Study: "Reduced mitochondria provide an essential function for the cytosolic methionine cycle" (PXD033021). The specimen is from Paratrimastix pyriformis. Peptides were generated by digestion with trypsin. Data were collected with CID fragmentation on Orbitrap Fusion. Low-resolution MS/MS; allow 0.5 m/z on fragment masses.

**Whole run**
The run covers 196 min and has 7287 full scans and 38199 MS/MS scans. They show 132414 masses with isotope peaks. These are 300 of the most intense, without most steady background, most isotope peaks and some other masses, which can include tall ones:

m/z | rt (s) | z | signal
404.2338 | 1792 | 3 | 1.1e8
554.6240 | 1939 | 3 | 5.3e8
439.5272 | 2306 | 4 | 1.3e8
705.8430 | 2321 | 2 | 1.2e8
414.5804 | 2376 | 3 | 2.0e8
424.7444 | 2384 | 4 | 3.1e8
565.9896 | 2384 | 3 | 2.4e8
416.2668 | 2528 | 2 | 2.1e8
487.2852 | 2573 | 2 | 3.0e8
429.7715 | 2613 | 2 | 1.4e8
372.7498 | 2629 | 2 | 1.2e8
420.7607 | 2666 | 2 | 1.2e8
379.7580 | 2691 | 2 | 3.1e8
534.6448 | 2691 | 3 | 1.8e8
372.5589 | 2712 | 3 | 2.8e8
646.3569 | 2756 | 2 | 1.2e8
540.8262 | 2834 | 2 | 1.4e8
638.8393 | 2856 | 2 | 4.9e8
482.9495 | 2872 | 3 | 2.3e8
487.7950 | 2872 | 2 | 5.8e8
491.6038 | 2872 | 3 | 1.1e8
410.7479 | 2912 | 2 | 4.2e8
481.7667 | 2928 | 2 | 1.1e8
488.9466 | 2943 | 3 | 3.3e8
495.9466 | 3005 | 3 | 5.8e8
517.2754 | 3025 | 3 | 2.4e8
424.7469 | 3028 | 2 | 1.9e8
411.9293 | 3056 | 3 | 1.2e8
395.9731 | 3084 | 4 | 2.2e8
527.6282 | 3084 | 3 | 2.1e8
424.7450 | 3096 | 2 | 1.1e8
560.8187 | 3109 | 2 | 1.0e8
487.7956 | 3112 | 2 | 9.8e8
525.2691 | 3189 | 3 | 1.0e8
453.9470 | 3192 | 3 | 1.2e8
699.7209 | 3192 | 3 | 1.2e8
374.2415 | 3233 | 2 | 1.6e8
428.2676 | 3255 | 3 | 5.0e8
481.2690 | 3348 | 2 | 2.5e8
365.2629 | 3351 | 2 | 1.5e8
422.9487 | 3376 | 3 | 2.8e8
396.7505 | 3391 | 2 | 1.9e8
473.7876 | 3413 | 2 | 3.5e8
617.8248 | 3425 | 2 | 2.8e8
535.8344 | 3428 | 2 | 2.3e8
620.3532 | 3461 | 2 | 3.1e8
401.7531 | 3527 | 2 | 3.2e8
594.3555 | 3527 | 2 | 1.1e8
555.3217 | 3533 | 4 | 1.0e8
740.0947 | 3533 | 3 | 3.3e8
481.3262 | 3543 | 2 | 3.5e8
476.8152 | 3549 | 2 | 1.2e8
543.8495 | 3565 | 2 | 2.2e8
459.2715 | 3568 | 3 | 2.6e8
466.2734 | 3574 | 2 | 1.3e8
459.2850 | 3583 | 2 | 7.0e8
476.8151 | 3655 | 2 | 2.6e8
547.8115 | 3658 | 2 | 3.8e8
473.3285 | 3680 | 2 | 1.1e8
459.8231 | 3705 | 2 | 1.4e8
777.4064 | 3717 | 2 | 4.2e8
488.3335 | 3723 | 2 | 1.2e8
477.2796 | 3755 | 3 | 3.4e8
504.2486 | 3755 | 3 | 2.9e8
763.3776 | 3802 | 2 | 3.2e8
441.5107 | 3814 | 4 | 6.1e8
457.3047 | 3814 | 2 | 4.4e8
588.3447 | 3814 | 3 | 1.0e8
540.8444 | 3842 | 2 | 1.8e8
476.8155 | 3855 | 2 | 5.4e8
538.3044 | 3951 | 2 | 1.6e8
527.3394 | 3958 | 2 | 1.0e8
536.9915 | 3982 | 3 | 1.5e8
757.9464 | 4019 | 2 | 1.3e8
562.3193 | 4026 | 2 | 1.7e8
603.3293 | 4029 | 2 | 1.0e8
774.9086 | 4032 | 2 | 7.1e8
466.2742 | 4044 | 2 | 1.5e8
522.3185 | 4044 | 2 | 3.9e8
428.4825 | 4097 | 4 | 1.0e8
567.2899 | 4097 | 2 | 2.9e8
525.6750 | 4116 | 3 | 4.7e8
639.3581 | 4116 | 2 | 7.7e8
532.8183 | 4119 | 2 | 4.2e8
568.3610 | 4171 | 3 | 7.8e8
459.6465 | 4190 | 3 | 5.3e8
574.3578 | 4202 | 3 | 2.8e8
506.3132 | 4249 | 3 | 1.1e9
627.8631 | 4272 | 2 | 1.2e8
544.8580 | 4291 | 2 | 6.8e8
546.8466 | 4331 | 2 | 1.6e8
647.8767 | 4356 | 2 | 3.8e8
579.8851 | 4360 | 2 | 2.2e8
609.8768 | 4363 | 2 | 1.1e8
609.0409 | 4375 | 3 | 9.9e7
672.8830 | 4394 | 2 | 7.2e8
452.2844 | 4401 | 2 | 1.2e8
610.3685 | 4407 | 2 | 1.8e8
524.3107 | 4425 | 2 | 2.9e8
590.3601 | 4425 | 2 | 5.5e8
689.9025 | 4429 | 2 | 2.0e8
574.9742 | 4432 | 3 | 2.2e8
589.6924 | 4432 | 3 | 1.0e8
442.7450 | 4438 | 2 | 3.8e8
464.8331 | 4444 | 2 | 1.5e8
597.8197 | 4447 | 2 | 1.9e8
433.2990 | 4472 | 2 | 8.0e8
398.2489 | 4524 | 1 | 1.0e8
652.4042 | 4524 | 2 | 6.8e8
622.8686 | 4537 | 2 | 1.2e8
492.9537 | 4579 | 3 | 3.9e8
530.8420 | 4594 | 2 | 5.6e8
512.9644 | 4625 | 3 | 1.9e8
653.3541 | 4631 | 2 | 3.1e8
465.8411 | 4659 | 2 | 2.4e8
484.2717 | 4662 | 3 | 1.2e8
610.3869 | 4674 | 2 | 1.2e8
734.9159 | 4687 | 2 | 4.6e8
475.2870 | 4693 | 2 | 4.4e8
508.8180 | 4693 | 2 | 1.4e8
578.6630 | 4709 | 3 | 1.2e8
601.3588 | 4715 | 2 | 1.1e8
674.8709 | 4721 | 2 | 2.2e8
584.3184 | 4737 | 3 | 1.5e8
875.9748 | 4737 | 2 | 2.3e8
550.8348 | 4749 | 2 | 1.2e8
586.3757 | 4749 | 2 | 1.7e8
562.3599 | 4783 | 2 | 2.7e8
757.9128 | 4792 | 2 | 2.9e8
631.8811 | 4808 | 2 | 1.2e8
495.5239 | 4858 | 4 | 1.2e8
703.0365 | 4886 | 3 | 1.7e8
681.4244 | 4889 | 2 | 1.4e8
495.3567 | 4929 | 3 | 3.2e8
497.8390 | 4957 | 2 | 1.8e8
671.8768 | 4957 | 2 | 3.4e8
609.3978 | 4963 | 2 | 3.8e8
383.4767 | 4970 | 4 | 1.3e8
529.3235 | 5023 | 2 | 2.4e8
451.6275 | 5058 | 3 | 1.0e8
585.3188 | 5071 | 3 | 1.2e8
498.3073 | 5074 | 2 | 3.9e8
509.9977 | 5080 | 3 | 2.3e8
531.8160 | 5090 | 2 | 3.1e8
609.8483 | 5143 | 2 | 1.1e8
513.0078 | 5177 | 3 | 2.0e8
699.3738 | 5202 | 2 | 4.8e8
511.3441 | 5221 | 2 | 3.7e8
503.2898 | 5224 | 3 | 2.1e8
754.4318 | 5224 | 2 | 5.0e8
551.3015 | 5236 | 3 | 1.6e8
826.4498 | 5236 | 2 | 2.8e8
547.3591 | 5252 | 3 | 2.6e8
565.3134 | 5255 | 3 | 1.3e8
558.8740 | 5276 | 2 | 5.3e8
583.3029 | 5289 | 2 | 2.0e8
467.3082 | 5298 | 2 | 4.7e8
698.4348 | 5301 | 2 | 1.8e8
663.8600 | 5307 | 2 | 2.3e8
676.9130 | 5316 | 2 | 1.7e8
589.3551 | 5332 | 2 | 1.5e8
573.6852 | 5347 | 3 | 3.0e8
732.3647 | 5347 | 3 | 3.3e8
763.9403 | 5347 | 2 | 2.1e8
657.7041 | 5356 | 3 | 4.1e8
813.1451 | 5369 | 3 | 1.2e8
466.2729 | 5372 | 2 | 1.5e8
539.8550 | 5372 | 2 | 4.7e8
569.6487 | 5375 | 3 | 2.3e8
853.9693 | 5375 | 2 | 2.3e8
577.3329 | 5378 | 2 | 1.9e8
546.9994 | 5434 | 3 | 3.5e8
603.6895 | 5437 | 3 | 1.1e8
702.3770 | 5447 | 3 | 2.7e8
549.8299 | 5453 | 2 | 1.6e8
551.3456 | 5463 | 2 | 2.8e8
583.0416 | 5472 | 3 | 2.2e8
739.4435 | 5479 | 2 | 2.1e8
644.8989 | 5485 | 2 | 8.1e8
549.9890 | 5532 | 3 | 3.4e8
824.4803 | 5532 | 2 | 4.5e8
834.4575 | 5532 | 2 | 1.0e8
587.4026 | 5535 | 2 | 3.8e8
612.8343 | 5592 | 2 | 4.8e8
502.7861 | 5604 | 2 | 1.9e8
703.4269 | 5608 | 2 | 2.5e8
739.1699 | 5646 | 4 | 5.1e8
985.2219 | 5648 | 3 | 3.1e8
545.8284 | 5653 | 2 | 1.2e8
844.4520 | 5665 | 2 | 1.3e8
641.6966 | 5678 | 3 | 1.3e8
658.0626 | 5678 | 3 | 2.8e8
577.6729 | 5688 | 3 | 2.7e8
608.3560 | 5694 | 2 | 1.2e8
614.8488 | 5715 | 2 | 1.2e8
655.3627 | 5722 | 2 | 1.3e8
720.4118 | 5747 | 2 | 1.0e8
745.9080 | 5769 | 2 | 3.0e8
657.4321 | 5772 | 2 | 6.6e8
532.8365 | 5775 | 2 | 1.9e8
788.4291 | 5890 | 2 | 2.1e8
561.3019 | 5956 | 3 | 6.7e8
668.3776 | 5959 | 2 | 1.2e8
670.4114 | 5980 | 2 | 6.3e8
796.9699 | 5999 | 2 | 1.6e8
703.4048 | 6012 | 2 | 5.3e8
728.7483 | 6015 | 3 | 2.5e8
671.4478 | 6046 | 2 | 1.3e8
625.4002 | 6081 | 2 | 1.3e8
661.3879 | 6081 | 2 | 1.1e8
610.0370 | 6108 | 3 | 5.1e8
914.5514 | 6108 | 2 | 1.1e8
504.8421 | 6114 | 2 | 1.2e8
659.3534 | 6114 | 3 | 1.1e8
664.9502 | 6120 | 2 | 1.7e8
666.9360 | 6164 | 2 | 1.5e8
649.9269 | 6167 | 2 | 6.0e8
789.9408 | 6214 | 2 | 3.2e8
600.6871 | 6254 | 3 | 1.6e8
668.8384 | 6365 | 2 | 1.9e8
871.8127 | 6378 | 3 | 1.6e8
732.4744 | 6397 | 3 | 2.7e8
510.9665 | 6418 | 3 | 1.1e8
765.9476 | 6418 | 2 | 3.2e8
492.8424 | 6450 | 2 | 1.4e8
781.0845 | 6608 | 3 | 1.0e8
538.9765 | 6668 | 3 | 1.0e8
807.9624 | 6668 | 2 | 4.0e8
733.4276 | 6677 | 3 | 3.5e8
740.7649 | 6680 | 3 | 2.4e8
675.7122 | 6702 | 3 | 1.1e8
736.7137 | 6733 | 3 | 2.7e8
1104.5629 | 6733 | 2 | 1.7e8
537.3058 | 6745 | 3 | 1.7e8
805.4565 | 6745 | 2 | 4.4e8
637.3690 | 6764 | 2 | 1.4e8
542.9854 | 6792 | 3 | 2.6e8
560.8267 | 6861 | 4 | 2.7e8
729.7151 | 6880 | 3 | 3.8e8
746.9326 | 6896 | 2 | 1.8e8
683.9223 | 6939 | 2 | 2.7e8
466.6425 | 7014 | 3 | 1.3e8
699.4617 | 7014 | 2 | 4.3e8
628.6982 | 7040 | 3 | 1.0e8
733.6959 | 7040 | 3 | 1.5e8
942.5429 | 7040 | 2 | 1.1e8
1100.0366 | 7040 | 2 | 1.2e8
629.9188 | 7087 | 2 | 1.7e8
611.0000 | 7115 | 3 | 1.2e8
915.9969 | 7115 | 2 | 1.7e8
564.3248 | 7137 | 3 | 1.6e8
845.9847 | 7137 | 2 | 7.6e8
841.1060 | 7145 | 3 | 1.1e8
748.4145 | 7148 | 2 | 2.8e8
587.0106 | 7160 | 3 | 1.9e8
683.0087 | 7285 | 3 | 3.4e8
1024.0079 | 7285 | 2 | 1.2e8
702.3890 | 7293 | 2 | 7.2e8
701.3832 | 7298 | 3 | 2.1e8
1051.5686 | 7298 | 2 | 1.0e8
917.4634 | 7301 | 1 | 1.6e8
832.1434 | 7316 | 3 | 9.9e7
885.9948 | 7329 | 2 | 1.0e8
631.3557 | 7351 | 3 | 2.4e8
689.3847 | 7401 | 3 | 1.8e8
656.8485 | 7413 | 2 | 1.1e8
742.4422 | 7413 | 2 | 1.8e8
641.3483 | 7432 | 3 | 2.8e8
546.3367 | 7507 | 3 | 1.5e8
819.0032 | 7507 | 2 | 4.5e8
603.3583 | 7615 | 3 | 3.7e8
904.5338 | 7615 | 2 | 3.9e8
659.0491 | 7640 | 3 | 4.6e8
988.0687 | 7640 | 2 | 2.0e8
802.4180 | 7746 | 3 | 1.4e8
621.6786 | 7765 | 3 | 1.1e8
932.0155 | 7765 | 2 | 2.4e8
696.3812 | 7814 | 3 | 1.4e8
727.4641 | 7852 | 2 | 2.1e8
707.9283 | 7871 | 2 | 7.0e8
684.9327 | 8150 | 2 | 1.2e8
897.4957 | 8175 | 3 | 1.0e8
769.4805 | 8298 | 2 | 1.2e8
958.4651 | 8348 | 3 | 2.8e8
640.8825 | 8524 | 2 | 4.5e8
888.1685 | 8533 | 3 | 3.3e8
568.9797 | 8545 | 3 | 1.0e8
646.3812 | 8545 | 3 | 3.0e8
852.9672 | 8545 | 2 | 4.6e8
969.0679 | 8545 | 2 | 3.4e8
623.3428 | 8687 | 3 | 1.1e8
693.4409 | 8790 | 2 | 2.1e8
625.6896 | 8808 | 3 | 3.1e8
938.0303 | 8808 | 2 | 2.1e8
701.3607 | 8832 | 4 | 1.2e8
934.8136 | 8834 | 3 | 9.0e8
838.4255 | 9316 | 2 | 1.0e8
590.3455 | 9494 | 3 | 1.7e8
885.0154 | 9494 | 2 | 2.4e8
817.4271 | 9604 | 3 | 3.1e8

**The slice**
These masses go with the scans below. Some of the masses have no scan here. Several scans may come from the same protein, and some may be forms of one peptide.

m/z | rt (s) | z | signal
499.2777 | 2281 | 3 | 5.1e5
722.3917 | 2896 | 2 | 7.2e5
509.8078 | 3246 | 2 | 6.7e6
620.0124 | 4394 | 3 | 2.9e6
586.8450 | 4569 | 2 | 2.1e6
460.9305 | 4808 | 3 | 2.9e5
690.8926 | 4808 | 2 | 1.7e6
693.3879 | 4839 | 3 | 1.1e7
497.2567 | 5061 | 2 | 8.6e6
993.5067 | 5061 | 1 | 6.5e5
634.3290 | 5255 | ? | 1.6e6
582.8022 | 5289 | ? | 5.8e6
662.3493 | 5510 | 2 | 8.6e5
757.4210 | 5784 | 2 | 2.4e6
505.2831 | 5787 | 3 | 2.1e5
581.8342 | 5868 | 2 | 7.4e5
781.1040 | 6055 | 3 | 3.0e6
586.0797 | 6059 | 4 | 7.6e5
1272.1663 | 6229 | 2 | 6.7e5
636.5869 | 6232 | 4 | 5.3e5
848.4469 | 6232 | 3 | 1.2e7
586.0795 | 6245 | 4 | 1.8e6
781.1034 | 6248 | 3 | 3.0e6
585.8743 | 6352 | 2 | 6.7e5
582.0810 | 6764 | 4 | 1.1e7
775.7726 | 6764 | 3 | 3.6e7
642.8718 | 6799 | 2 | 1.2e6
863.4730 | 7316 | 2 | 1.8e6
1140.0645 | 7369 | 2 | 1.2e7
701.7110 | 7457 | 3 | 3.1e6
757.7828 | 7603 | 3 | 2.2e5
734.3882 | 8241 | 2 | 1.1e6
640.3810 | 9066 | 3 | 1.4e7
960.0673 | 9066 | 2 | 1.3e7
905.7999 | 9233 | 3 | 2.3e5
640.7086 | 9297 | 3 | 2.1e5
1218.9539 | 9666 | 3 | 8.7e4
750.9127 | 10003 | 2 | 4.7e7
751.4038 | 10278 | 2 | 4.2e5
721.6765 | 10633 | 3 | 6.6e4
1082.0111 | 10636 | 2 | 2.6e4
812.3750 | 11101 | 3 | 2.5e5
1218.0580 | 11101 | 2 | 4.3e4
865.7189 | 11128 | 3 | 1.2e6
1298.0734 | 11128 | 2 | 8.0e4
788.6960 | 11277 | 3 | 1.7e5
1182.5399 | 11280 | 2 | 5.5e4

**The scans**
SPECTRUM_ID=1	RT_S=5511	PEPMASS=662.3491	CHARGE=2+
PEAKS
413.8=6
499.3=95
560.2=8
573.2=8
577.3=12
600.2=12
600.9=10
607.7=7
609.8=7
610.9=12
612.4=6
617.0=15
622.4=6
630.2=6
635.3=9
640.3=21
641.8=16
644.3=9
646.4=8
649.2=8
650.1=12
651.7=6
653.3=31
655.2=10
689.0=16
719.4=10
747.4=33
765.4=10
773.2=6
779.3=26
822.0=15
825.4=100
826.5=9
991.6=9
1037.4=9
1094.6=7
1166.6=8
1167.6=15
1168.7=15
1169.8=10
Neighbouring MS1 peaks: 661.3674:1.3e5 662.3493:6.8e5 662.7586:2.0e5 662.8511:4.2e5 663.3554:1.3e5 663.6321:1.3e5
Plausible peptides:
- [+229.1629]-GPDTFPFTGR (99%)
Fragment annotation: {"825.4": "y7", "499.3": "b3", "747.4": "b5", "653.3": "parent-H2O^2+", "600.2": "b4", "577.3": "y5", "1037.4": "y9", "991.6": "b7", "826.5": "y7 M+1", "560.2": "y5-NH3"}

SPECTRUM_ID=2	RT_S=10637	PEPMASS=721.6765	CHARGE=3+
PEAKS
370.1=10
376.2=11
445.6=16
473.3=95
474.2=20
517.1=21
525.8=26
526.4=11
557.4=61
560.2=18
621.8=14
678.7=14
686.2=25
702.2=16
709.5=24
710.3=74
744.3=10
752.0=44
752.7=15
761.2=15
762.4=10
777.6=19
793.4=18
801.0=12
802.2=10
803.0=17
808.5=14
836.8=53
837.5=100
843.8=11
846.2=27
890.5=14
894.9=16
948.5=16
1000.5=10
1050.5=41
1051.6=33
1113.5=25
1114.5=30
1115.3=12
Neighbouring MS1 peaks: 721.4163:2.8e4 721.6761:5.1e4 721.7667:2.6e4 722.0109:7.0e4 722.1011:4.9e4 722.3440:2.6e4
Plausible peptides:
- [+229.1629]-TFPSDLC[+57.0215]PPSAPFFGFM[+15.9949] (90%)
Fragment annotation: {"1050.5": "b7", "1051.6": "b7 M+1", "1113.5": "y10", "517.1": "y4", "702.2": "b11^2+", "761.2": "y6", "890.5": "b6", "370.1": "y3"}

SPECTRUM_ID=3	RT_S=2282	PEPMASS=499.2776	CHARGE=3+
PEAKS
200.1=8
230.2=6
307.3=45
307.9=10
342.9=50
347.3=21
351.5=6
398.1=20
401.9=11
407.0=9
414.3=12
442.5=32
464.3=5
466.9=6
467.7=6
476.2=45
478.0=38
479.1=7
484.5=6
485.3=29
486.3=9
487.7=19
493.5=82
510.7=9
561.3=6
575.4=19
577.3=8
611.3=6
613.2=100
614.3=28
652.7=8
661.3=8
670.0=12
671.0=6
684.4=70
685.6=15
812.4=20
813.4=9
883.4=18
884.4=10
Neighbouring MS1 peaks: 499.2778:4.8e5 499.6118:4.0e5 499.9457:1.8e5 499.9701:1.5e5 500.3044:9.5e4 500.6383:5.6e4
Plausible peptides:
- [+229.1629]-LAAQAQAHEATR (99%)
Fragment annotation: {"613.2": "y5", "493.5": "parent-H2O^3+", "684.4": "b5 or y6", "342.9": "y6^2+", "307.3": "y5^2+ or b4^2+", "476.2": "y4", "442.5": "y8^2+ or b7^2+", "485.3": "b3", "614.3": "y5 M+1", "347.3": "y3", "812.4": "b6 or y7", "575.4": "b9^2+", "883.4": "y8 or b7", "414.3": "b2", "407.0": "b6^2+ or y7^2+", "486.3": "b3 M+1", "510.7": "b8^2+", "577.3": "y11^2+", "661.3": "b11^2+", "611.3": "b10^2+"}

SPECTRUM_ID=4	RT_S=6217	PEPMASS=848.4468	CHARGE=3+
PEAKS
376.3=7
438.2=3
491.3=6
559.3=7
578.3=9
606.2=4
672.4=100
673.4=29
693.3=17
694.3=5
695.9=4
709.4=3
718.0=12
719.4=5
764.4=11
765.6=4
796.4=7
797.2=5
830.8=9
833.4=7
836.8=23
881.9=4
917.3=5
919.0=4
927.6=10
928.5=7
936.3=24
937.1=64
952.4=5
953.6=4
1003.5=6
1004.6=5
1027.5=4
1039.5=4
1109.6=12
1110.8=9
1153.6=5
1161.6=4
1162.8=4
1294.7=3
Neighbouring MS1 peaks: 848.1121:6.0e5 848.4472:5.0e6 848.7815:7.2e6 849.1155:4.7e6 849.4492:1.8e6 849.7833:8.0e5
Plausible peptides:
- [+229.1629]-DTLLPPNEPALNSTSADSDK[+229.1629] (99%)
Fragment annotation: {"672.4": "b4", "673.4": "b4 M+1", "936.3": "y16^2+", "693.3": "y4", "718.0": "y12^2+", "1109.6": "b8", "764.4": "y5", "927.6": "y16-H2O^2+", "830.8": "y14-NH3^2+ or y14-H2O^2+", "578.3": "y3", "1110.8": "b8 M+1", "559.3": "b3", "796.4": "b13^2+", "376.3": "y1", "833.4": "y6-H2O", "491.3": "y2", "952.4": "y7", "1153.6": "y9", "694.3": "y4 M+1", "695.9": "b11^2+", "1039.5": "y8"}

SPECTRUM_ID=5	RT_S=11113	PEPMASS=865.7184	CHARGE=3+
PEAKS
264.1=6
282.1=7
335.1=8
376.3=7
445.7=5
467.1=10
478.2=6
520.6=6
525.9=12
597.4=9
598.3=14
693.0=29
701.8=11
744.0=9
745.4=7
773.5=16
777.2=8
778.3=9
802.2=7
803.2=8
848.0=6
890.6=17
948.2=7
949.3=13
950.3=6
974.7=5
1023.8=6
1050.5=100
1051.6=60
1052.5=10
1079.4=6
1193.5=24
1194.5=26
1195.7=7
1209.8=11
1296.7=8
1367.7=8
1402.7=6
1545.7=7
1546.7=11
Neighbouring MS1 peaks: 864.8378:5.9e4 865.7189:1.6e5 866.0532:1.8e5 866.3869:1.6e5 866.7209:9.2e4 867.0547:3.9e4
Compared with scan 2, this peptide measures about 432.13 Da heavier. The peaks in common include scan 2's b6, b7 and b11^2+. Moved by the same mass: that scan's y3 to 802.2 (y7 here), y4 to 949.3 (y8 here), y6 to 1193.5 (y10 here), y10 to 1545.7 (y14 here).
Plausible peptides:
- [+229.1629]-TFPSDLC[+57.0215]PPSAPFFGFMGC[+57.0215]AC[+57.0215] (99%)
Fragment annotation: {"1050.5": "b7", "1051.6": "b7 M+1", "693.0": "b11-H2O^2+", "1193.5": "y10", "890.6": "b6", "598.3": "y5", "949.3": "y8", "525.9": "b7^2+", "701.8": "b11^2+", "467.1": "y4", "777.2": "b5", "745.4": "y6", "802.2": "y7", "1545.7": "y14", "478.2": "b2", "950.3": "y8 M+1", "1402.7": "b11"}

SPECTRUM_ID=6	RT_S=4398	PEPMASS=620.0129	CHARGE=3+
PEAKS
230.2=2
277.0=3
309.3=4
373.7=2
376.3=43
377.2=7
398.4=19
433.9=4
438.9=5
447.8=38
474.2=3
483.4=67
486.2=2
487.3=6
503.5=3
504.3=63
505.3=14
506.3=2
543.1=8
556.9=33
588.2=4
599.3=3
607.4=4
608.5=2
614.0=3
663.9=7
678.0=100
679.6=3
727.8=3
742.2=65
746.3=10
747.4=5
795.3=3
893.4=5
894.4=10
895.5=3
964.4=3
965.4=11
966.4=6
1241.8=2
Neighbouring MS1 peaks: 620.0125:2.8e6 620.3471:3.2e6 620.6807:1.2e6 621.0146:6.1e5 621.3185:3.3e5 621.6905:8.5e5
Plausible peptides: no confident match

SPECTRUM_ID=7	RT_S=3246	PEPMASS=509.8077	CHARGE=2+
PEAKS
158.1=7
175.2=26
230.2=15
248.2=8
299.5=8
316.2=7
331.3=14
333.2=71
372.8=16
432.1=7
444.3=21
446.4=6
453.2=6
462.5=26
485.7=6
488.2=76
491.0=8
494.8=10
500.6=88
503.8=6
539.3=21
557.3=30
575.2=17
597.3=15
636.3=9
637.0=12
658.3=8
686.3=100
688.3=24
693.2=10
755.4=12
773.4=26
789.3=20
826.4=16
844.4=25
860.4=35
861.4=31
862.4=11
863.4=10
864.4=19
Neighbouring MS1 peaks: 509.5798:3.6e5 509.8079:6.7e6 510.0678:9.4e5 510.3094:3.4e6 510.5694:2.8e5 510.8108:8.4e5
Plausible peptides:
- [+229.1629]-TIIESAR (99%)
Fragment annotation: {"686.3": "b4", "500.6": "parent-H2O^2+", "333.2": "y3", "557.3": "b3", "773.4": "b5", "175.2": "y1", "844.4": "b6", "688.3": "y6", "539.3": "b3-H2O", "444.3": "b2", "575.2": "y5", "826.4": "b6-H2O", "331.3": "b1", "755.4": "b5-H2O", "158.1": "y1-NH3", "316.2": "y3-NH3"}

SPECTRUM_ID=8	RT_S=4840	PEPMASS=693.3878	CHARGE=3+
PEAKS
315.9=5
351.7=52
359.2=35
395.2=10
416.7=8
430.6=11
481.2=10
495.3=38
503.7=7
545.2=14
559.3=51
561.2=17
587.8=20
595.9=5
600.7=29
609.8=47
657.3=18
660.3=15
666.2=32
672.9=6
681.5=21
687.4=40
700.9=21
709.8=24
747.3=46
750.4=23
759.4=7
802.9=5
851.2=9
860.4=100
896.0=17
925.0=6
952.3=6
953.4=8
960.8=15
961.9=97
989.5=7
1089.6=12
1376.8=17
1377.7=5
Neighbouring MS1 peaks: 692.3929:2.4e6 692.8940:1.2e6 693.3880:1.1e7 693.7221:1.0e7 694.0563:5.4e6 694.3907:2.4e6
Plausible peptides:
- [+229.1629]-K[+229.1629]DSAEQTLSVSDALR (99%)
Fragment annotation: {"351.7": "b2^2+", "559.3": "a1 or b6^2+", "609.8": "y11^2+ or b7^2+", "747.3": "y7", "687.4": "parent-H2O^3+", "495.3": "b5^2+", "359.2": "y3", "666.2": "b8^2+", "600.7": "b7-H2O^2+ or y11-H2O^2+", "709.8": "b9^2+", "750.4": "b10-H2O^2+", "700.9": "b9-H2O^2+", "657.3": "b8-H2O^2+", "896.0": "b13^2+", "1376.8": "y13", "561.2": "y5", "660.3": "y6", "545.2": "y10^2+", "1089.6": "y10", "430.6": "y8^2+ or b4^2+", "481.2": "y9^2+", "395.2": "b3^2+", "989.5": "b5", "759.4": "b10^2+", "952.3": "b14^2+", "802.9": "b11^2+", "1377.7": "y13 M+1"}

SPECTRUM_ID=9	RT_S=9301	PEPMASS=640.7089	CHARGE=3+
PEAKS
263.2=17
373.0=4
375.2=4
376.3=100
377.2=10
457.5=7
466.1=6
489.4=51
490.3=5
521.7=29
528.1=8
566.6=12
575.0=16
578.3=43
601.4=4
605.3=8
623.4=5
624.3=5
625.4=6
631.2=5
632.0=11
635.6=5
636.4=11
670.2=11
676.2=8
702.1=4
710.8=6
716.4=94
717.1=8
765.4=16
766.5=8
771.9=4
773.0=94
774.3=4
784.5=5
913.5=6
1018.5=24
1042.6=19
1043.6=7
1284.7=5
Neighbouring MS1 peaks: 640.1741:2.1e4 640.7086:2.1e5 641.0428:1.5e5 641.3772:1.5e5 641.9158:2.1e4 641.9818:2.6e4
Plausible peptides:
- [+229.1629]-VDLLNQ[+0.9840]EIEFLK[+229.1629] (90%)
- [+229.1629]-VDLLN[+0.9840]QEIEFLK[+229.1629] (10%)
The doubt is over which residue is modified.
Fragment annotation (top candidate): {"376.3": "y1", "716.4": "b10^2+", "773.0": "b11^2+", "489.4": "y2", "578.3": "b8^2+", "521.7": "b7^2+", "1042.6": "b7", "765.4": "y4", "636.4": "y3", "377.2": "y1 M+1", "457.5": "b6^2+", "1043.6": "b7 M+1", "913.5": "b6", "784.5": "b5", "490.3": "y2 M+1", "1284.7": "b9"}

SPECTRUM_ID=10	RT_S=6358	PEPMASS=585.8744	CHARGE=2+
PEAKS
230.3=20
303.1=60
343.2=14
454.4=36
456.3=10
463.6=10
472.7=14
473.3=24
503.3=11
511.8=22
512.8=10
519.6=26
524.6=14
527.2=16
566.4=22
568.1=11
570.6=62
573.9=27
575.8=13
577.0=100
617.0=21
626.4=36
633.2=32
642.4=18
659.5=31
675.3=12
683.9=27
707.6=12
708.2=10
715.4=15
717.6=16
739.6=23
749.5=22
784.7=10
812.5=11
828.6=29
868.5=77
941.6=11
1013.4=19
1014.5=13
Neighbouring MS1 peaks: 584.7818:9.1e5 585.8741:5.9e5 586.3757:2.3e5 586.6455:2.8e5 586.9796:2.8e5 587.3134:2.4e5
Plausible peptides:
- [+229.1629]-LLAVIEQR (99%)
Fragment annotation: {"577.0": "parent-H2O^2+", "868.5": "b6", "303.1": "y2", "626.4": "b4", "828.6": "y7", "739.6": "b5", "527.2": "y4-H2O or b3", "715.4": "y6", "343.2": "b1", "456.3": "b2"}

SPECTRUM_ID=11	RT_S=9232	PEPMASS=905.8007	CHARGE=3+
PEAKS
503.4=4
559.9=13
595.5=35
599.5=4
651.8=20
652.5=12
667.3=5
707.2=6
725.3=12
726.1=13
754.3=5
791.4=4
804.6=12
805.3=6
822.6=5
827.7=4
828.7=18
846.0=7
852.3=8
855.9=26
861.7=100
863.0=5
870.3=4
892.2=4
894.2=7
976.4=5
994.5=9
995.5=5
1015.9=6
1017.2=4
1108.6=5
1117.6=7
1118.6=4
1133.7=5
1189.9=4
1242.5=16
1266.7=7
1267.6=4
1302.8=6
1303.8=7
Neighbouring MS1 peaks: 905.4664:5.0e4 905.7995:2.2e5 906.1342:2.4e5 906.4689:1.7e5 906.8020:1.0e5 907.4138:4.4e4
Plausible peptides:
- [+229.1629]-DSPYGQQLAIFGTNPTEIAHLVD (90%)
Fragment annotation: {"861.7": "b14^2+", "595.5": "b9^2+", "855.9": "y16^2+", "1242.5": "b21^2+", "559.9": "b8^2+", "804.6": "b13^2+", "725.3": "b11^2+", "994.5": "y9", "852.3": "b14-H2O^2+", "1266.7": "y12", "1302.8": "b10", "667.3": "y6", "1108.6": "y10", "995.5": "y9 M+1", "1133.7": "y21-H2O^2+", "1118.6": "b8", "1267.6": "y12 M+1"}

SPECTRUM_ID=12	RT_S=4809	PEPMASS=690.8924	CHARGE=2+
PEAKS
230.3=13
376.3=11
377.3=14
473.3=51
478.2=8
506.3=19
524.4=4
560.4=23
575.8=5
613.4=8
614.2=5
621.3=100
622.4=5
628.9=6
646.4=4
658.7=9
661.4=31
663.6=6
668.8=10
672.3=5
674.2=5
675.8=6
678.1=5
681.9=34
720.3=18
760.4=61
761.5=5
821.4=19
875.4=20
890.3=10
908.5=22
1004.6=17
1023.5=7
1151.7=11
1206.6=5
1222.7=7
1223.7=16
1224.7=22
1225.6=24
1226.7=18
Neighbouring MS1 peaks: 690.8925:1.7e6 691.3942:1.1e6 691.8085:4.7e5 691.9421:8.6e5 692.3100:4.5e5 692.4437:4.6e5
Plausible peptides:
- [+229.1629]-FEDVTSPK[+229.1629] (99%)
Fragment annotation: {"621.3": "b3", "760.4": "y5", "473.3": "y2", "681.9": "parent-H2O^2+", "661.4": "y4", "560.4": "y3", "908.5": "b6", "875.4": "y6", "506.3": "b2", "821.4": "b5", "720.3": "b4", "1004.6": "y7", "377.3": "b1", "376.3": "y1", "890.3": "b6-H2O", "478.2": "a2", "761.5": "y5 M+1", "622.4": "b3 M+1"}

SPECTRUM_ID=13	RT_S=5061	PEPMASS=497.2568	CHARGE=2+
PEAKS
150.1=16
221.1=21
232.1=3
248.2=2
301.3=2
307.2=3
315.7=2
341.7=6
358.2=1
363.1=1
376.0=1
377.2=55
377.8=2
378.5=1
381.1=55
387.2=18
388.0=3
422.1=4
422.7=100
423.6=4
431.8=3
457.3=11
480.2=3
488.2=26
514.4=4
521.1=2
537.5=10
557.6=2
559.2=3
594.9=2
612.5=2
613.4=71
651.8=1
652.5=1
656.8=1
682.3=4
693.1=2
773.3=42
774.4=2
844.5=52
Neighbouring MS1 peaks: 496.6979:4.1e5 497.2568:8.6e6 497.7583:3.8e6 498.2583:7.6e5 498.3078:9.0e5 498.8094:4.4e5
Plausible peptides:
- [+229.1629]-AGVGVC[+57.0215]AM (99%)
Fragment annotation: {"613.4": "b5", "381.1": "y3", "844.5": "b7", "773.3": "b6", "488.2": "parent-H2O^2+", "221.1": "y2", "150.1": "y1", "457.3": "b3", "514.4": "b4", "480.2": "y4", "301.3": "b1", "774.4": "b6 M+1"}

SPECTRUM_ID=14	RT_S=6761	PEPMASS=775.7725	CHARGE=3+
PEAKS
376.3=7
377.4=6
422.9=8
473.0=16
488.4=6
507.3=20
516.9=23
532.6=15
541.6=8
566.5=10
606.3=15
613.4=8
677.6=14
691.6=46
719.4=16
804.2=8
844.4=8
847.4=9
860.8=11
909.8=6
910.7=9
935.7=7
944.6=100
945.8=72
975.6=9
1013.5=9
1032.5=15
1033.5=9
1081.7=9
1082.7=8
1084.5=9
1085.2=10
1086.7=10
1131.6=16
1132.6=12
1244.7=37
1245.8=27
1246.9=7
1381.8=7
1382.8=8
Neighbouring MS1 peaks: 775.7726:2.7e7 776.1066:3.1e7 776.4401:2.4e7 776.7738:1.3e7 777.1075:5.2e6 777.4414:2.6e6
Plausible peptides:
- [+229.1629]-AGVGVC[+57.0215]AMGVLHPQLVMK[+229.1629] (99%)
Fragment annotation: {"944.6": "y6", "945.8": "y6 M+1", "691.6": "b12^2+", "1244.7": "b11", "1245.8": "b11 M+1", "516.9": "b9^2+", "507.3": "y2", "473.0": "y6^2+", "1131.6": "b10", "719.4": "y4", "606.3": "y3", "1032.5": "b9", "1132.6": "b10 M+1", "860.8": "b15^2+", "566.5": "b10^2+", "1013.5": "y17^2+", "975.6": "b8 or b17^2+", "1081.7": "y7", "1033.5": "b9 M+1", "847.4": "y5", "613.4": "b5", "422.9": "b7^2+", "844.4": "b7", "804.2": "b14^2+", "541.6": "y7^2+", "1381.8": "b12", "376.3": "y1", "909.8": "b16^2+", "488.4": "b8^2+"}

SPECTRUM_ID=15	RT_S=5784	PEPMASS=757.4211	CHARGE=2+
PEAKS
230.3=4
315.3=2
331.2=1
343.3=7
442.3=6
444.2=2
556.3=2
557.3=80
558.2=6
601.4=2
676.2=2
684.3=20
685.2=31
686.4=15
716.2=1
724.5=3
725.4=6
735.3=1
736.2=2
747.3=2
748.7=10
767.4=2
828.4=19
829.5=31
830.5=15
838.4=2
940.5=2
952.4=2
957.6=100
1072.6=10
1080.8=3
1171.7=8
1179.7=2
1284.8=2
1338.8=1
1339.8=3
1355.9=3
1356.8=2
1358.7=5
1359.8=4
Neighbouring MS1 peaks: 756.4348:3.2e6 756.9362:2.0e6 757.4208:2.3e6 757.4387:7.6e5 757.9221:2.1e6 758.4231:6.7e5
Plausible peptides:
- [+229.1629]-LVDPLANQVC[+57.0215]R (99%)
Fragment annotation: {"957.6": "y8", "557.3": "b3", "748.7": "parent-H2O^2+", "1072.6": "y9", "1171.7": "y10", "343.3": "b1", "558.2": "b3 M+1", "442.3": "b2", "1339.8": "b10", "1080.8": "b8", "315.3": "a1", "1179.7": "b9", "940.5": "y8-NH3"}

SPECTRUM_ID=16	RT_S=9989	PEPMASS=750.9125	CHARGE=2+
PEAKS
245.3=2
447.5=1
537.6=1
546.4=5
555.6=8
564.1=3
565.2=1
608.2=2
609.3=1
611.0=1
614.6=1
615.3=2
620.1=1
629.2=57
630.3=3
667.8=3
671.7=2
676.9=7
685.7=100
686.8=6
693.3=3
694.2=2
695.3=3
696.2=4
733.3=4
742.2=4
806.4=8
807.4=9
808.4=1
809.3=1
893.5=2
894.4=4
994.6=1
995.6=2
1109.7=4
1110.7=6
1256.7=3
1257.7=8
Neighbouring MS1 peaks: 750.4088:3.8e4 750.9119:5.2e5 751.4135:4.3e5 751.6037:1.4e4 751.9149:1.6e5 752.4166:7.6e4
Plausible peptides:
- [+229.1629]-QSTFLSTDFLL (90%)
Fragment annotation: {"806.4": "b5", "546.4": "b3", "1109.7": "b8", "1256.7": "b9", "695.3": "y6", "693.3": "b4", "893.5": "b6", "245.3": "y2", "994.6": "b7"}

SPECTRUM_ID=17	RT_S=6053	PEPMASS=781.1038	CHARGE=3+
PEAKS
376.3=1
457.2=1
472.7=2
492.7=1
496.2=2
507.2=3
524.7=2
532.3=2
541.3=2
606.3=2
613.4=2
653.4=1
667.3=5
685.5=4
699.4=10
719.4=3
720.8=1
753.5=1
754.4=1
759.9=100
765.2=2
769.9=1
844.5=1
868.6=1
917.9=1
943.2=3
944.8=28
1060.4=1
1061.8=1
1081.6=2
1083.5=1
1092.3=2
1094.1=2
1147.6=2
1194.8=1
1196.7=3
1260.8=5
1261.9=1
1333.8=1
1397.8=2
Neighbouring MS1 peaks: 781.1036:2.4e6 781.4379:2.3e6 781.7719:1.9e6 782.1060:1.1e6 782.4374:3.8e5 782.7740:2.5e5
Relative to scan 14, this peptide measures about 15.99 Da heavier. The peaks in common include scan 14's y2, y3, y4 and y6. Moved by the same mass, divided by the ion's charge: scan 14's b10 to 1147.6, b11 to 1260.8, b12^2+ to 699.4.
Plausible peptides:
- [+229.1629]-AGVGVC[+57.0215]AM[+15.9949]GVLHPQLVMK[+229.1629] (99%)
Fragment annotation: {"944.8": "y6", "699.4": "b12^2+", "1260.8": "b11", "507.2": "y2", "943.2": "y15^2+", "719.4": "y4", "1147.6": "b10", "606.3": "y3", "1261.9": "b11 M+1"}

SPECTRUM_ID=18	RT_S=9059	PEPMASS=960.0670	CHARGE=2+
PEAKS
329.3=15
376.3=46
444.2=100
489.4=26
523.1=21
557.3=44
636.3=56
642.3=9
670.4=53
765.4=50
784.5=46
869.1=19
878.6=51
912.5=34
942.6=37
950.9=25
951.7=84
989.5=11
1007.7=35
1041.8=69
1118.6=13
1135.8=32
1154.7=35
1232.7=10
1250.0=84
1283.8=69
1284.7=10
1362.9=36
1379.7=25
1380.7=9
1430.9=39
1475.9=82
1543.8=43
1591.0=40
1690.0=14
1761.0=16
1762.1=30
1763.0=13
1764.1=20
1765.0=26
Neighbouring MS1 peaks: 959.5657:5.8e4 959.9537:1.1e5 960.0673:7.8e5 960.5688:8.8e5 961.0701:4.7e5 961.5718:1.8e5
Relative to scan 9, the neutral mass is about 0.99 Da lighter. Shared peaks include that scan's b5, y1, y2, y3 and y4.
Plausible peptides:
- [+229.1629]-VDLLNQEIEFLK[+229.1629] (99%)
Fragment annotation: {"444.2": "b2", "1250.0": "y8", "1475.9": "y10", "1041.8": "b7", "1283.8": "b9", "636.3": "y3", "670.4": "b4", "878.6": "y5", "765.4": "y4", "376.3": "y1", "784.5": "b5", "557.3": "b3", "1543.8": "b11", "1591.0": "y11", "1430.9": "b10", "1362.9": "y9", "1007.7": "y6", "1154.7": "b8", "912.5": "b6", "1135.8": "y7", "489.4": "y2", "950.9": "parent-H2O^2+", "329.3": "b1", "1118.6": "y7-NH3", "989.5": "y6-H2O", "1284.7": "b9 M+1", "1232.7": "y8-NH3"}

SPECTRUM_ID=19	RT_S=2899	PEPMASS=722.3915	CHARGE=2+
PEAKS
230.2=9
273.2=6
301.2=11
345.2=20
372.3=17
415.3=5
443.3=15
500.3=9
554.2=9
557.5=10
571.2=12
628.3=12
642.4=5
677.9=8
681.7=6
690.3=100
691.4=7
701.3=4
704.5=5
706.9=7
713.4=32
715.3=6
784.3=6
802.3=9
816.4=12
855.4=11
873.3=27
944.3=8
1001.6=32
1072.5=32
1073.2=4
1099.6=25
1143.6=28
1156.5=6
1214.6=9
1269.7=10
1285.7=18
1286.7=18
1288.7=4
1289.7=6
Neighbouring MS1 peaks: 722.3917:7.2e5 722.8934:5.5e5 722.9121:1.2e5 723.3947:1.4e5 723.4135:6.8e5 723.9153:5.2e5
Plausible peptides:
- [+229.1629]-AAAGGASSAPEGIR (99%)
Fragment annotation: {"713.4": "parent-H2O^2+", "1072.5": "y12", "1001.6": "y11", "1143.6": "y13", "873.3": "b9", "1099.6": "b11", "345.2": "y3", "372.3": "b2", "443.3": "b3", "628.3": "b6", "816.4": "y8", "571.2": "y5", "301.2": "b1", "855.4": "b9-H2O", "557.5": "b5", "1269.7": "b13", "554.2": "y5-NH3", "802.3": "b8", "500.3": "b4", "944.3": "y10", "784.3": "b8-H2O", "1156.5": "b12", "715.3": "b7", "273.2": "a1", "642.4": "y6", "415.3": "a3"}

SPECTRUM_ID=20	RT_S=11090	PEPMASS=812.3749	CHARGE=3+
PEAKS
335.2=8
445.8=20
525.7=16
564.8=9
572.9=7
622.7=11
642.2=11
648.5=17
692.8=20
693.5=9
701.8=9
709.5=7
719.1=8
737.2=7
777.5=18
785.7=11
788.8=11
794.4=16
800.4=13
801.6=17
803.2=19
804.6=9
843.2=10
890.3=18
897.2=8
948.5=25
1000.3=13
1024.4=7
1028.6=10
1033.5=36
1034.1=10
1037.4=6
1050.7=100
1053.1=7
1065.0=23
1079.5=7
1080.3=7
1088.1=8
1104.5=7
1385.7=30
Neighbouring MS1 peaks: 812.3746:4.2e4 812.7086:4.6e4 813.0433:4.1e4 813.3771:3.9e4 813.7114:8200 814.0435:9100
Compared with scan 5, this peptide measures about 160.03 Da lighter. Shared peaks include that scan's b5, b6, b7 and b11^2+. Shifted by that mass, divided by the ion's charge: scan 5's b7^2+ to 445.8 (b6^2+ here), y7 to 642.2 (y6 here), y10 to 1033.5 (y9 here), y14 to 1385.7 (y13 here).
Plausible peptides:
- [+229.1629]-TFPSDLC[+57.0215]PPSAPFFGFMGC[+57.0215]A (90%)
Fragment annotation: {"1050.7": "b7", "1033.5": "y9", "1385.7": "y13", "1065.0": "b17^2+", "445.8": "b6^2+", "692.8": "b11-H2O^2+", "777.5": "b5", "890.3": "b6", "642.2": "y6", "701.8": "b11^2+", "1104.5": "y10"}

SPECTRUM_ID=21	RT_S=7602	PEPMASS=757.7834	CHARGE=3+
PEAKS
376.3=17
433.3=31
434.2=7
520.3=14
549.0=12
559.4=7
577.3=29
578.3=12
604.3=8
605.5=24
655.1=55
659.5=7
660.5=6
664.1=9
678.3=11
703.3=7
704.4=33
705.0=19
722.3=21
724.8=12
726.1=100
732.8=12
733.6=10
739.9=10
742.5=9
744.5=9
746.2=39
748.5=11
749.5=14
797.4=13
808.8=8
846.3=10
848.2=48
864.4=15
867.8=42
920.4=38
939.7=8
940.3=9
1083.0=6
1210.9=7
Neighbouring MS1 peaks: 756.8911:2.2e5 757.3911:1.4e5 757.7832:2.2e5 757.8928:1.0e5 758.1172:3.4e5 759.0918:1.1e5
Plausible peptides:
- [+229.1629]-VLAENQIVIVVGETGSGK[+229.1629] (90%)
Fragment annotation: {"655.1": "b10^2+", "848.2": "b14^2+", "867.8": "b15-H2O^2+", "920.4": "b16^2+", "704.4": "b11^2+", "433.3": "y2", "577.3": "y4", "605.5": "b9^2+", "376.3": "y1", "864.4": "y7", "749.5": "y13-H2O^2+", "520.3": "y3", "797.4": "b13^2+", "549.0": "b8^2+", "578.3": "y4 M+1", "732.8": "b12^2+", "678.3": "y5", "846.3": "y7-H2O", "939.7": "b17-H2O^2+", "559.4": "y4-H2O", "434.2": "y2 M+1"}

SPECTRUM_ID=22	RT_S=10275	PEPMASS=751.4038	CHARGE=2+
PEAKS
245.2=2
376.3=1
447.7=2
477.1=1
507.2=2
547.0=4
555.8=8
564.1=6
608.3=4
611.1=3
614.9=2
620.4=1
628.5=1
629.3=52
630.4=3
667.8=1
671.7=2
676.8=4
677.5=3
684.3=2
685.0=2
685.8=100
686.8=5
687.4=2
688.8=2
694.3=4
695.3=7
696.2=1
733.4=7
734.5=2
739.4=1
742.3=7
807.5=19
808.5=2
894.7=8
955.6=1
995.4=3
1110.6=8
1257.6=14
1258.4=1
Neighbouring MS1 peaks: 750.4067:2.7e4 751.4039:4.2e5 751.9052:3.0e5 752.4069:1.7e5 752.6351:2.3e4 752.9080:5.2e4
Plausible peptides:
- [+229.1629]-Q[+0.9840]STFLSTDFLL (98%)
Fragment annotation: {"807.5": "b5", "1257.6": "b9", "1110.6": "b8", "894.7": "b6", "695.3": "y6", "742.3": "parent-H2O^2+", "694.3": "b4", "608.3": "y5", "995.4": "b7", "245.2": "y2", "507.2": "y4", "696.2": "y6 M+1"}

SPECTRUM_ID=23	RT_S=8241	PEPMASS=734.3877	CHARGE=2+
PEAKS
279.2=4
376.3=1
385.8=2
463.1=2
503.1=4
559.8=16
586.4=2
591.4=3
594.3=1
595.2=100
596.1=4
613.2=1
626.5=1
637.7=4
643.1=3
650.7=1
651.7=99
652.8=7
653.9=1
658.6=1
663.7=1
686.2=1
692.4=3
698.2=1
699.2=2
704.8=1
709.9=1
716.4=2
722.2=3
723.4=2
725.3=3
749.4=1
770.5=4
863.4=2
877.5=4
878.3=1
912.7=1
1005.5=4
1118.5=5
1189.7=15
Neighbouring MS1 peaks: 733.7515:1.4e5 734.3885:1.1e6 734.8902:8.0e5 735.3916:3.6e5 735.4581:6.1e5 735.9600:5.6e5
Plausible peptides:
- [+229.1629]-DSPYGQQLAIF (90%)
Fragment annotation: {"1189.7": "b9", "1118.5": "b8", "279.2": "y2", "877.5": "b6", "1005.5": "b7", "591.4": "y5", "725.3": "parent-H2O^2+", "692.4": "b4", "878.3": "b6 M+1", "749.4": "b5"}

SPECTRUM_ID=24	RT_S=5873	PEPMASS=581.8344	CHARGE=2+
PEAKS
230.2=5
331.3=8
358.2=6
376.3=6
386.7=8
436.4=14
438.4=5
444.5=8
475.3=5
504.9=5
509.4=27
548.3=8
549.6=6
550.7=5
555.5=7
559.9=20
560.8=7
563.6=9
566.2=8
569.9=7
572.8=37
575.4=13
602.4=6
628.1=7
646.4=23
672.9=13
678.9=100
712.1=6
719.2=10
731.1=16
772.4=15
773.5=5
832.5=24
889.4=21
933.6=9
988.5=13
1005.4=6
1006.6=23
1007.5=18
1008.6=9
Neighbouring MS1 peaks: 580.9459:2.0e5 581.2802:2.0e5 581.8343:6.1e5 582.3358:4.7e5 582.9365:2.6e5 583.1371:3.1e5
Plausible peptides:
- [+229.1629]-TLMAWGVR (99%)
Fragment annotation: {"572.8": "parent-H2O^2+", "832.5": "y7 or b5", "646.4": "b4", "889.4": "b6", "575.4": "b3", "988.5": "b7", "444.5": "b2"}

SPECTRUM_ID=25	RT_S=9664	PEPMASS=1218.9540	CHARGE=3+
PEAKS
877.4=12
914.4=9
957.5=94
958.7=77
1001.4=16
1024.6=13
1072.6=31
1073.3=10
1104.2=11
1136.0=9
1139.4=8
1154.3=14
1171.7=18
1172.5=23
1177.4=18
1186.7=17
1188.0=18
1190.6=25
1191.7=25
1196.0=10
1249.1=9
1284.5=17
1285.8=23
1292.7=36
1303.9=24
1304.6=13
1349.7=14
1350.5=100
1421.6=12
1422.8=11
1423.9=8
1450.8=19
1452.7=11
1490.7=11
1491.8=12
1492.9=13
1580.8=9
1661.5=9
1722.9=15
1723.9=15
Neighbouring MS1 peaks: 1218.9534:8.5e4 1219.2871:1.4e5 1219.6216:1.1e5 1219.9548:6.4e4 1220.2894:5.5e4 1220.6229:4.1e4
Compared with scan 15, this peptide measures about 2141.01 Da heavier. The peaks in common include that scan's y8, y9 and y10.
Plausible peptides:
- [+229.1629]-DSPYGQQ[+0.9840]LAIFGTNPTEIAHLVDPLANQVC[+57.0215]R (65%)
- [+229.1629]-DSPYGQ[+0.9840]QLAIFGTNPTEIAHLVDPLANQVC[+57.0215]R (15%)
- [+229.1629]-DSPYGQQLAIFGTN[+0.9840]PTEIAHLVDPLANQVC[+57.0215]R (5%)
The doubt is over which residue is modified.
Fragment annotation (top candidate): {"957.5": "y8", "1292.7": "b22^2+", "1072.6": "y9", "1190.6": "b9", "1450.8": "b11", "1171.7": "y10", "1722.9": "b14", "1723.9": "b14 M+1", "1349.7": "b23^2+", "1492.9": "y13", "1421.6": "y12", "877.4": "b6", "1490.7": "b12-NH3 or b26^2+", "1580.8": "a13"}

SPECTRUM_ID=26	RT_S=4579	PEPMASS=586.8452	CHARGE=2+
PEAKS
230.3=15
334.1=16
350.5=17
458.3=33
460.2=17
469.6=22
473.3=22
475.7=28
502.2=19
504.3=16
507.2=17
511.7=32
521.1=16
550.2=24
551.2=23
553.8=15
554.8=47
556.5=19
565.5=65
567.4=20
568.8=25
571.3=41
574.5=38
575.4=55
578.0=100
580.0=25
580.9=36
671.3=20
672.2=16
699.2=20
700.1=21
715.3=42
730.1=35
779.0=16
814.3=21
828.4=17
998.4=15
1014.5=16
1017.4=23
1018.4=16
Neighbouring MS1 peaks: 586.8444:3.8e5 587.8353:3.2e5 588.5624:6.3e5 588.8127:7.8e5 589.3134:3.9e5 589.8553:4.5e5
Plausible peptides:
- [+229.1629]-DQIEVLAR (50%)
Fragment annotation: {"578.0": "parent-H2O^2+", "715.3": "b4", "458.3": "y4", "473.3": "b2", "814.3": "b5", "828.4": "y7", "998.4": "b7"}

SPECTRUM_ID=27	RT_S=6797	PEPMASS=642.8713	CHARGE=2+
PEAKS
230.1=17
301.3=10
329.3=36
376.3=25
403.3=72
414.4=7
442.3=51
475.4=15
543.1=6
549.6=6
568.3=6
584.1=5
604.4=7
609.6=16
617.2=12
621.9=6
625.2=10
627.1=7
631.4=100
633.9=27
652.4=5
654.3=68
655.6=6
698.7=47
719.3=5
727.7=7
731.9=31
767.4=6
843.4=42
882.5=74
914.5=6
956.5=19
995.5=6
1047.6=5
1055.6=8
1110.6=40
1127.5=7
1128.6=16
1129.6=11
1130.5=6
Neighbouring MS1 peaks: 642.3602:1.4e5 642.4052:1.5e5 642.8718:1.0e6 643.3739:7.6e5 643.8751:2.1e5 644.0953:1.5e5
Plausible peptides:
- [+229.1629]-VIPDLDLDR (99%)
Fragment annotation: {"631.4": "y5", "882.5": "b6", "403.3": "y3", "654.3": "b4", "442.3": "b2", "843.4": "y7", "1110.6": "b8", "329.3": "b1", "633.9": "parent-H2O^2+", "956.5": "y8", "301.3": "a1", "414.4": "a2", "767.4": "b5", "995.5": "b7"}

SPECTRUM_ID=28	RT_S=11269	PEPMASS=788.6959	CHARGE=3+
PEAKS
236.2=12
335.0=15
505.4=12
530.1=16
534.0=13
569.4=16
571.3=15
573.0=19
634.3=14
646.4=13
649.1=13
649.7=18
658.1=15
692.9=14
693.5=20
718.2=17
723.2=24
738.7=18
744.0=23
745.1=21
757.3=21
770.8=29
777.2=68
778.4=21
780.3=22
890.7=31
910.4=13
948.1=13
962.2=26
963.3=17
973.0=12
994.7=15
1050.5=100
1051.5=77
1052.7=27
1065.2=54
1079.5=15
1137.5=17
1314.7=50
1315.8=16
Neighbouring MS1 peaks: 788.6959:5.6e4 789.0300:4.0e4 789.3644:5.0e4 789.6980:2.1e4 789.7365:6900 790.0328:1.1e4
Compared with scan 20, this peptide measures about 71.04 Da lighter. Recurring here: that scan's b5, b6, b7 and b17^2+. Moved by the same mass: scan 20's y6 to 571.3 (y5 here), y9 to 962.2 (y8 here), y13 to 1314.7 (y12 here).
Plausible peptides:
- [+229.1629]-TFPSDLC[+57.0215]PPSAPFFGFMGC[+57.0215] (90%)
Fragment annotation: {"1050.5": "b7", "1051.5": "b7 M+1", "777.2": "b5", "1065.2": "b17^2+", "1314.7": "y12", "890.7": "b6", "962.2": "y8", "778.4": "b5 M+1", "963.3": "y8 M+1", "718.2": "y6", "1315.8": "y12 M+1", "571.3": "y5", "634.3": "a4", "692.9": "b11-H2O^2+", "236.2": "y2"}

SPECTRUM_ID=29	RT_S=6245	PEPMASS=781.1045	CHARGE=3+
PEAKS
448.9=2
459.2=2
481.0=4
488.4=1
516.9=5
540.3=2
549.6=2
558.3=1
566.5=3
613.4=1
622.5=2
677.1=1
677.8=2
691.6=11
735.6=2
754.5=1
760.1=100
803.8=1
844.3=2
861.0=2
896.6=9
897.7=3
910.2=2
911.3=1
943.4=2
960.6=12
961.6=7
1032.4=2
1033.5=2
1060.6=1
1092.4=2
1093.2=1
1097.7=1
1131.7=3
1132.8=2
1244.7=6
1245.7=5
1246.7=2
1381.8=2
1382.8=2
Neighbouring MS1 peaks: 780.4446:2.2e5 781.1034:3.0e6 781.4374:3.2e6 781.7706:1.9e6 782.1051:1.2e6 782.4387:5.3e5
Relative to scan 14, this peptide measures about 16.00 Da heavier. The peaks in common include scan 14's b9, b9^2+, b10, b10^2+, b11, b12 and b12^2+. Moved by the same mass, divided by the ion's charge: that scan's y6 to 960.6, y6^2+ to 481.0, y7^2+ to 549.6.
Plausible peptides:
- [+229.1629]-AGVGVC[+57.0215]AMGVLHPQLVM[+15.9949]K[+229.1629] (99%)
Fragment annotation: {"960.6": "y6", "691.6": "b12^2+", "961.6": "y6 M+1", "1244.7": "b11", "516.9": "b9^2+", "1245.7": "b11 M+1", "481.0": "y6^2+", "1131.7": "b10", "566.5": "b10^2+", "943.4": "y15^2+", "1032.4": "b9", "549.6": "y7^2+", "1381.8": "b12", "1033.5": "b9 M+1", "1382.8": "b12 M+1", "1132.8": "b10 M+1"}

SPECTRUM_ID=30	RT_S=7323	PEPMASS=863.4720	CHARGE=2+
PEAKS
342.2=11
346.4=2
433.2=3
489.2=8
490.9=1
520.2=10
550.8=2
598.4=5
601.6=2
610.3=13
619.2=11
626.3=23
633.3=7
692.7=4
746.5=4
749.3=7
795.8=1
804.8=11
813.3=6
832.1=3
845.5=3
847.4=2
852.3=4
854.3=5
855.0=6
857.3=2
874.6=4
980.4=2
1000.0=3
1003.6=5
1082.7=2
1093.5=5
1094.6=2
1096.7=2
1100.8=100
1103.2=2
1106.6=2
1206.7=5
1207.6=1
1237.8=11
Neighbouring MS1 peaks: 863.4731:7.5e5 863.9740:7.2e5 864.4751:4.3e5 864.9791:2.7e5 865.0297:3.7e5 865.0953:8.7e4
Plausible peptides: unassigned

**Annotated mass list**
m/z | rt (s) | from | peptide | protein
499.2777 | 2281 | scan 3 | [+229.1629]-LAAQAQAHEATR | Centriolar satellite-associated tubulin polyglutamylase complex regulator 1 (A0ABQ8UI17)
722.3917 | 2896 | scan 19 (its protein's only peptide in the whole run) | [+229.1629]-AAAGGASSAPEGIR | Calpain-type cysteine protease (A0ABQ8UMA2) (rests on one peptide)
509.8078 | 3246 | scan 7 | [+229.1629]-TIIESAR | Integral membrane protein (A0ABQ8UU03)
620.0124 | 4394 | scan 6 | no label | -
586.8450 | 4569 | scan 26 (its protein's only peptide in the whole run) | [+229.1629]-DQIEVLAR (uncertain) | Pseudouridine-5'-phosphate glycosidase (A0ABQ8UQF5), if the peptide is right (rests on one peptide)
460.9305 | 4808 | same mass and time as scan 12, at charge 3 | [+229.1629]-FEDVTSPK[+229.1629] | Pre-mRNA-splicing factor ATP-dependent RNA helicase PRP16 (A0ABQ8USB4)
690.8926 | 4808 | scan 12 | [+229.1629]-FEDVTSPK[+229.1629] | Pre-mRNA-splicing factor ATP-dependent RNA helicase PRP16 (A0ABQ8USB4)
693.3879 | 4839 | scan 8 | [+229.1629]-K[+229.1629]DSAEQTLSVSDALR | Succinate-semialdehyde dehydrogenase, mitochondrial (A0ABQ8UZC9)
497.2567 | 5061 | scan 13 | [+229.1629]-AGVGVC[+57.0215]AM | V-type proton ATPase proteolipid subunit (A0ABQ8UAF8)
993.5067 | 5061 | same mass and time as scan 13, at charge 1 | [+229.1629]-AGVGVC[+57.0215]AM | V-type proton ATPase proteolipid subunit (A0ABQ8UAF8)
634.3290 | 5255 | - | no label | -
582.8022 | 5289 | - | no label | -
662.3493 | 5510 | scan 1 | [+229.1629]-GPDTFPFTGR | Succinate-semialdehyde dehydrogenase, mitochondrial (A0ABQ8UZC9)
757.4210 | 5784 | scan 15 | [+229.1629]-LVDPLANQVC[+57.0215]R | Succinate-semialdehyde dehydrogenase, mitochondrial (A0ABQ8UZC9)
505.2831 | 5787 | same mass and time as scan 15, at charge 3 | [+229.1629]-LVDPLANQVC[+57.0215]R | Succinate-semialdehyde dehydrogenase, mitochondrial (A0ABQ8UZC9)
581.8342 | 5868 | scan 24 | [+229.1629]-TLMAWGVR | Autophagy-related protein 7 (A0ABQ8UU37)
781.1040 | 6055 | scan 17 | [+229.1629]-AGVGVC[+57.0215]AM[+15.9949]GVLHPQLVMK[+229.1629] | V-type proton ATPase proteolipid subunit (A0ABQ8UAF8)
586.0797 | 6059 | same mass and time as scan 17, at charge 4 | [+229.1629]-AGVGVC[+57.0215]AM[+15.9949]GVLHPQLVMK[+229.1629] | V-type proton ATPase proteolipid subunit (A0ABQ8UAF8)
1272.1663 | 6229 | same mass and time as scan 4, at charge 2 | [+229.1629]-DTLLPPNEPALNSTSADSDK[+229.1629] | Integral membrane protein (A0ABQ8UU03)
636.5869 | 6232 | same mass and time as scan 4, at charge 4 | [+229.1629]-DTLLPPNEPALNSTSADSDK[+229.1629] | Integral membrane protein (A0ABQ8UU03)
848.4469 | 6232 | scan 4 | [+229.1629]-DTLLPPNEPALNSTSADSDK[+229.1629] | Integral membrane protein (A0ABQ8UU03)
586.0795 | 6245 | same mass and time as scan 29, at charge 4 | [+229.1629]-AGVGVC[+57.0215]AMGVLHPQLVM[+15.9949]K[+229.1629] | V-type proton ATPase proteolipid subunit (A0ABQ8UAF8)
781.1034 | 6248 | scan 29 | [+229.1629]-AGVGVC[+57.0215]AMGVLHPQLVM[+15.9949]K[+229.1629] | V-type proton ATPase proteolipid subunit (A0ABQ8UAF8)
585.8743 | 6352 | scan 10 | [+229.1629]-LLAVIEQR | Centriolar satellite-associated tubulin polyglutamylase complex regulator 1 (A0ABQ8UI17)
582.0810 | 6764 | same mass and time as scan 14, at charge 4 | [+229.1629]-AGVGVC[+57.0215]AMGVLHPQLVMK[+229.1629] | V-type proton ATPase proteolipid subunit (A0ABQ8UAF8)
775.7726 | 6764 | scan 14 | [+229.1629]-AGVGVC[+57.0215]AMGVLHPQLVMK[+229.1629] | V-type proton ATPase proteolipid subunit (A0ABQ8UAF8)
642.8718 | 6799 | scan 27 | [+229.1629]-VIPDLDLDR | Autophagy-related protein 7 (A0ABQ8UU37)
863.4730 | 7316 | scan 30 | no label | -
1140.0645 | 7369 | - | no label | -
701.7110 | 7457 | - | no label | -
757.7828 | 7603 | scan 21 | [+229.1629]-VLAENQIVIVVGETGSGK[+229.1629] | Pre-mRNA-splicing factor ATP-dependent RNA helicase PRP16 (A0ABQ8USB4)
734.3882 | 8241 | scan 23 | [+229.1629]-DSPYGQQLAIF | Succinate-semialdehyde dehydrogenase, mitochondrial (A0ABQ8UZC9)
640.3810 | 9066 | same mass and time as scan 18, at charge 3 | [+229.1629]-VDLLNQEIEFLK[+229.1629] | KRT2 of Homo sapiens (or a close relative), a contaminant
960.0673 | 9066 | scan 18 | [+229.1629]-VDLLNQEIEFLK[+229.1629] | KRT2 of Homo sapiens (or a close relative), a contaminant
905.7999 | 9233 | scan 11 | [+229.1629]-DSPYGQQLAIFGTNPTEIAHLVD | Succinate-semialdehyde dehydrogenase, mitochondrial (A0ABQ8UZC9)
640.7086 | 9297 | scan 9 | [+229.1629]-VDLLNQ[+0.9840]EIEFLK[+229.1629] (site uncertain) | KRT2 of Homo sapiens (or a close relative), a contaminant
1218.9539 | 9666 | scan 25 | [+229.1629]-DSPYGQQ[+0.9840]LAIFGTNPTEIAHLVDPLANQVC[+57.0215]R (site uncertain) | Succinate-semialdehyde dehydrogenase, mitochondrial (A0ABQ8UZC9)
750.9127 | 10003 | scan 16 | [+229.1629]-QSTFLSTDFLL | Succinate-semialdehyde dehydrogenase, mitochondrial (A0ABQ8UZC9)
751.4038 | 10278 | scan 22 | [+229.1629]-Q[+0.9840]STFLSTDFLL | Succinate-semialdehyde dehydrogenase, mitochondrial (A0ABQ8UZC9)
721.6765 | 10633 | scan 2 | [+229.1629]-TFPSDLC[+57.0215]PPSAPFFGFM[+15.9949] | V-type proton ATPase proteolipid subunit (A0ABQ8UAF8)
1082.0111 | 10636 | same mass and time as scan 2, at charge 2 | [+229.1629]-TFPSDLC[+57.0215]PPSAPFFGFM[+15.9949] | V-type proton ATPase proteolipid subunit (A0ABQ8UAF8)
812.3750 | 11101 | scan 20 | [+229.1629]-TFPSDLC[+57.0215]PPSAPFFGFMGC[+57.0215]A | V-type proton ATPase proteolipid subunit (A0ABQ8UAF8)
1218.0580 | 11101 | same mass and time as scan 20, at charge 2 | [+229.1629]-TFPSDLC[+57.0215]PPSAPFFGFMGC[+57.0215]A | V-type proton ATPase proteolipid subunit (A0ABQ8UAF8)
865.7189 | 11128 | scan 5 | [+229.1629]-TFPSDLC[+57.0215]PPSAPFFGFMGC[+57.0215]AC[+57.0215] | V-type proton ATPase proteolipid subunit (A0ABQ8UAF8)
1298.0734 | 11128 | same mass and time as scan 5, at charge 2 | [+229.1629]-TFPSDLC[+57.0215]PPSAPFFGFMGC[+57.0215]AC[+57.0215] | V-type proton ATPase proteolipid subunit (A0ABQ8UAF8)
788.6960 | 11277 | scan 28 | [+229.1629]-TFPSDLC[+57.0215]PPSAPFFGFMGC[+57.0215] | V-type proton ATPase proteolipid subunit (A0ABQ8UAF8)
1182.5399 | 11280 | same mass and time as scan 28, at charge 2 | [+229.1629]-TFPSDLC[+57.0215]PPSAPFFGFMGC[+57.0215] | V-type proton ATPase proteolipid subunit (A0ABQ8UAF8)

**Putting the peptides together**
- Scans 1, 8, 11, 15, 16, 22, 23 and 25: 7 peptides of Succinate-semialdehyde dehydrogenase, mitochondrial (PAPYR_1330, A0ABQ8UZC9). These scans cover residues 466-496, 506-530 and 558-568 of its 568 residues.
- Scans 2, 5, 13, 14, 17, 20, 28 and 29: 6 peptides of V-type proton ATPase proteolipid subunit (PAPYR_8582, A0ABQ8UAF8). These scans cover residues 2-22 and 38-55 of its 161 residues.
- Scans 3 and 10: 2 peptides of Centriolar satellite-associated tubulin polyglutamylase complex regulator 1 (PAPYR_6504, A0ABQ8UI17). These scans cover residues 732-739 and 869-880 of its 1328 residues.
- Scans 4 and 7: 2 peptides of Integral membrane protein (PAPYR_933, A0ABQ8UU03). These scans cover residues 81-100 and 327-333 of its 399 residues.
- Scans 12 and 21: 2 peptides of Pre-mRNA-splicing factor ATP-dependent RNA helicase PRP16 (PAPYR_1186, A0ABQ8USB4). These scans cover residues 451-468 and 542-549 of its 925 residues.
- Scans 24 and 27: 2 peptides of Autophagy-related protein 7 (PAPYR_2520, A0ABQ8UU37). These scans cover residues 328-336 and 357-364 of its 727 residues.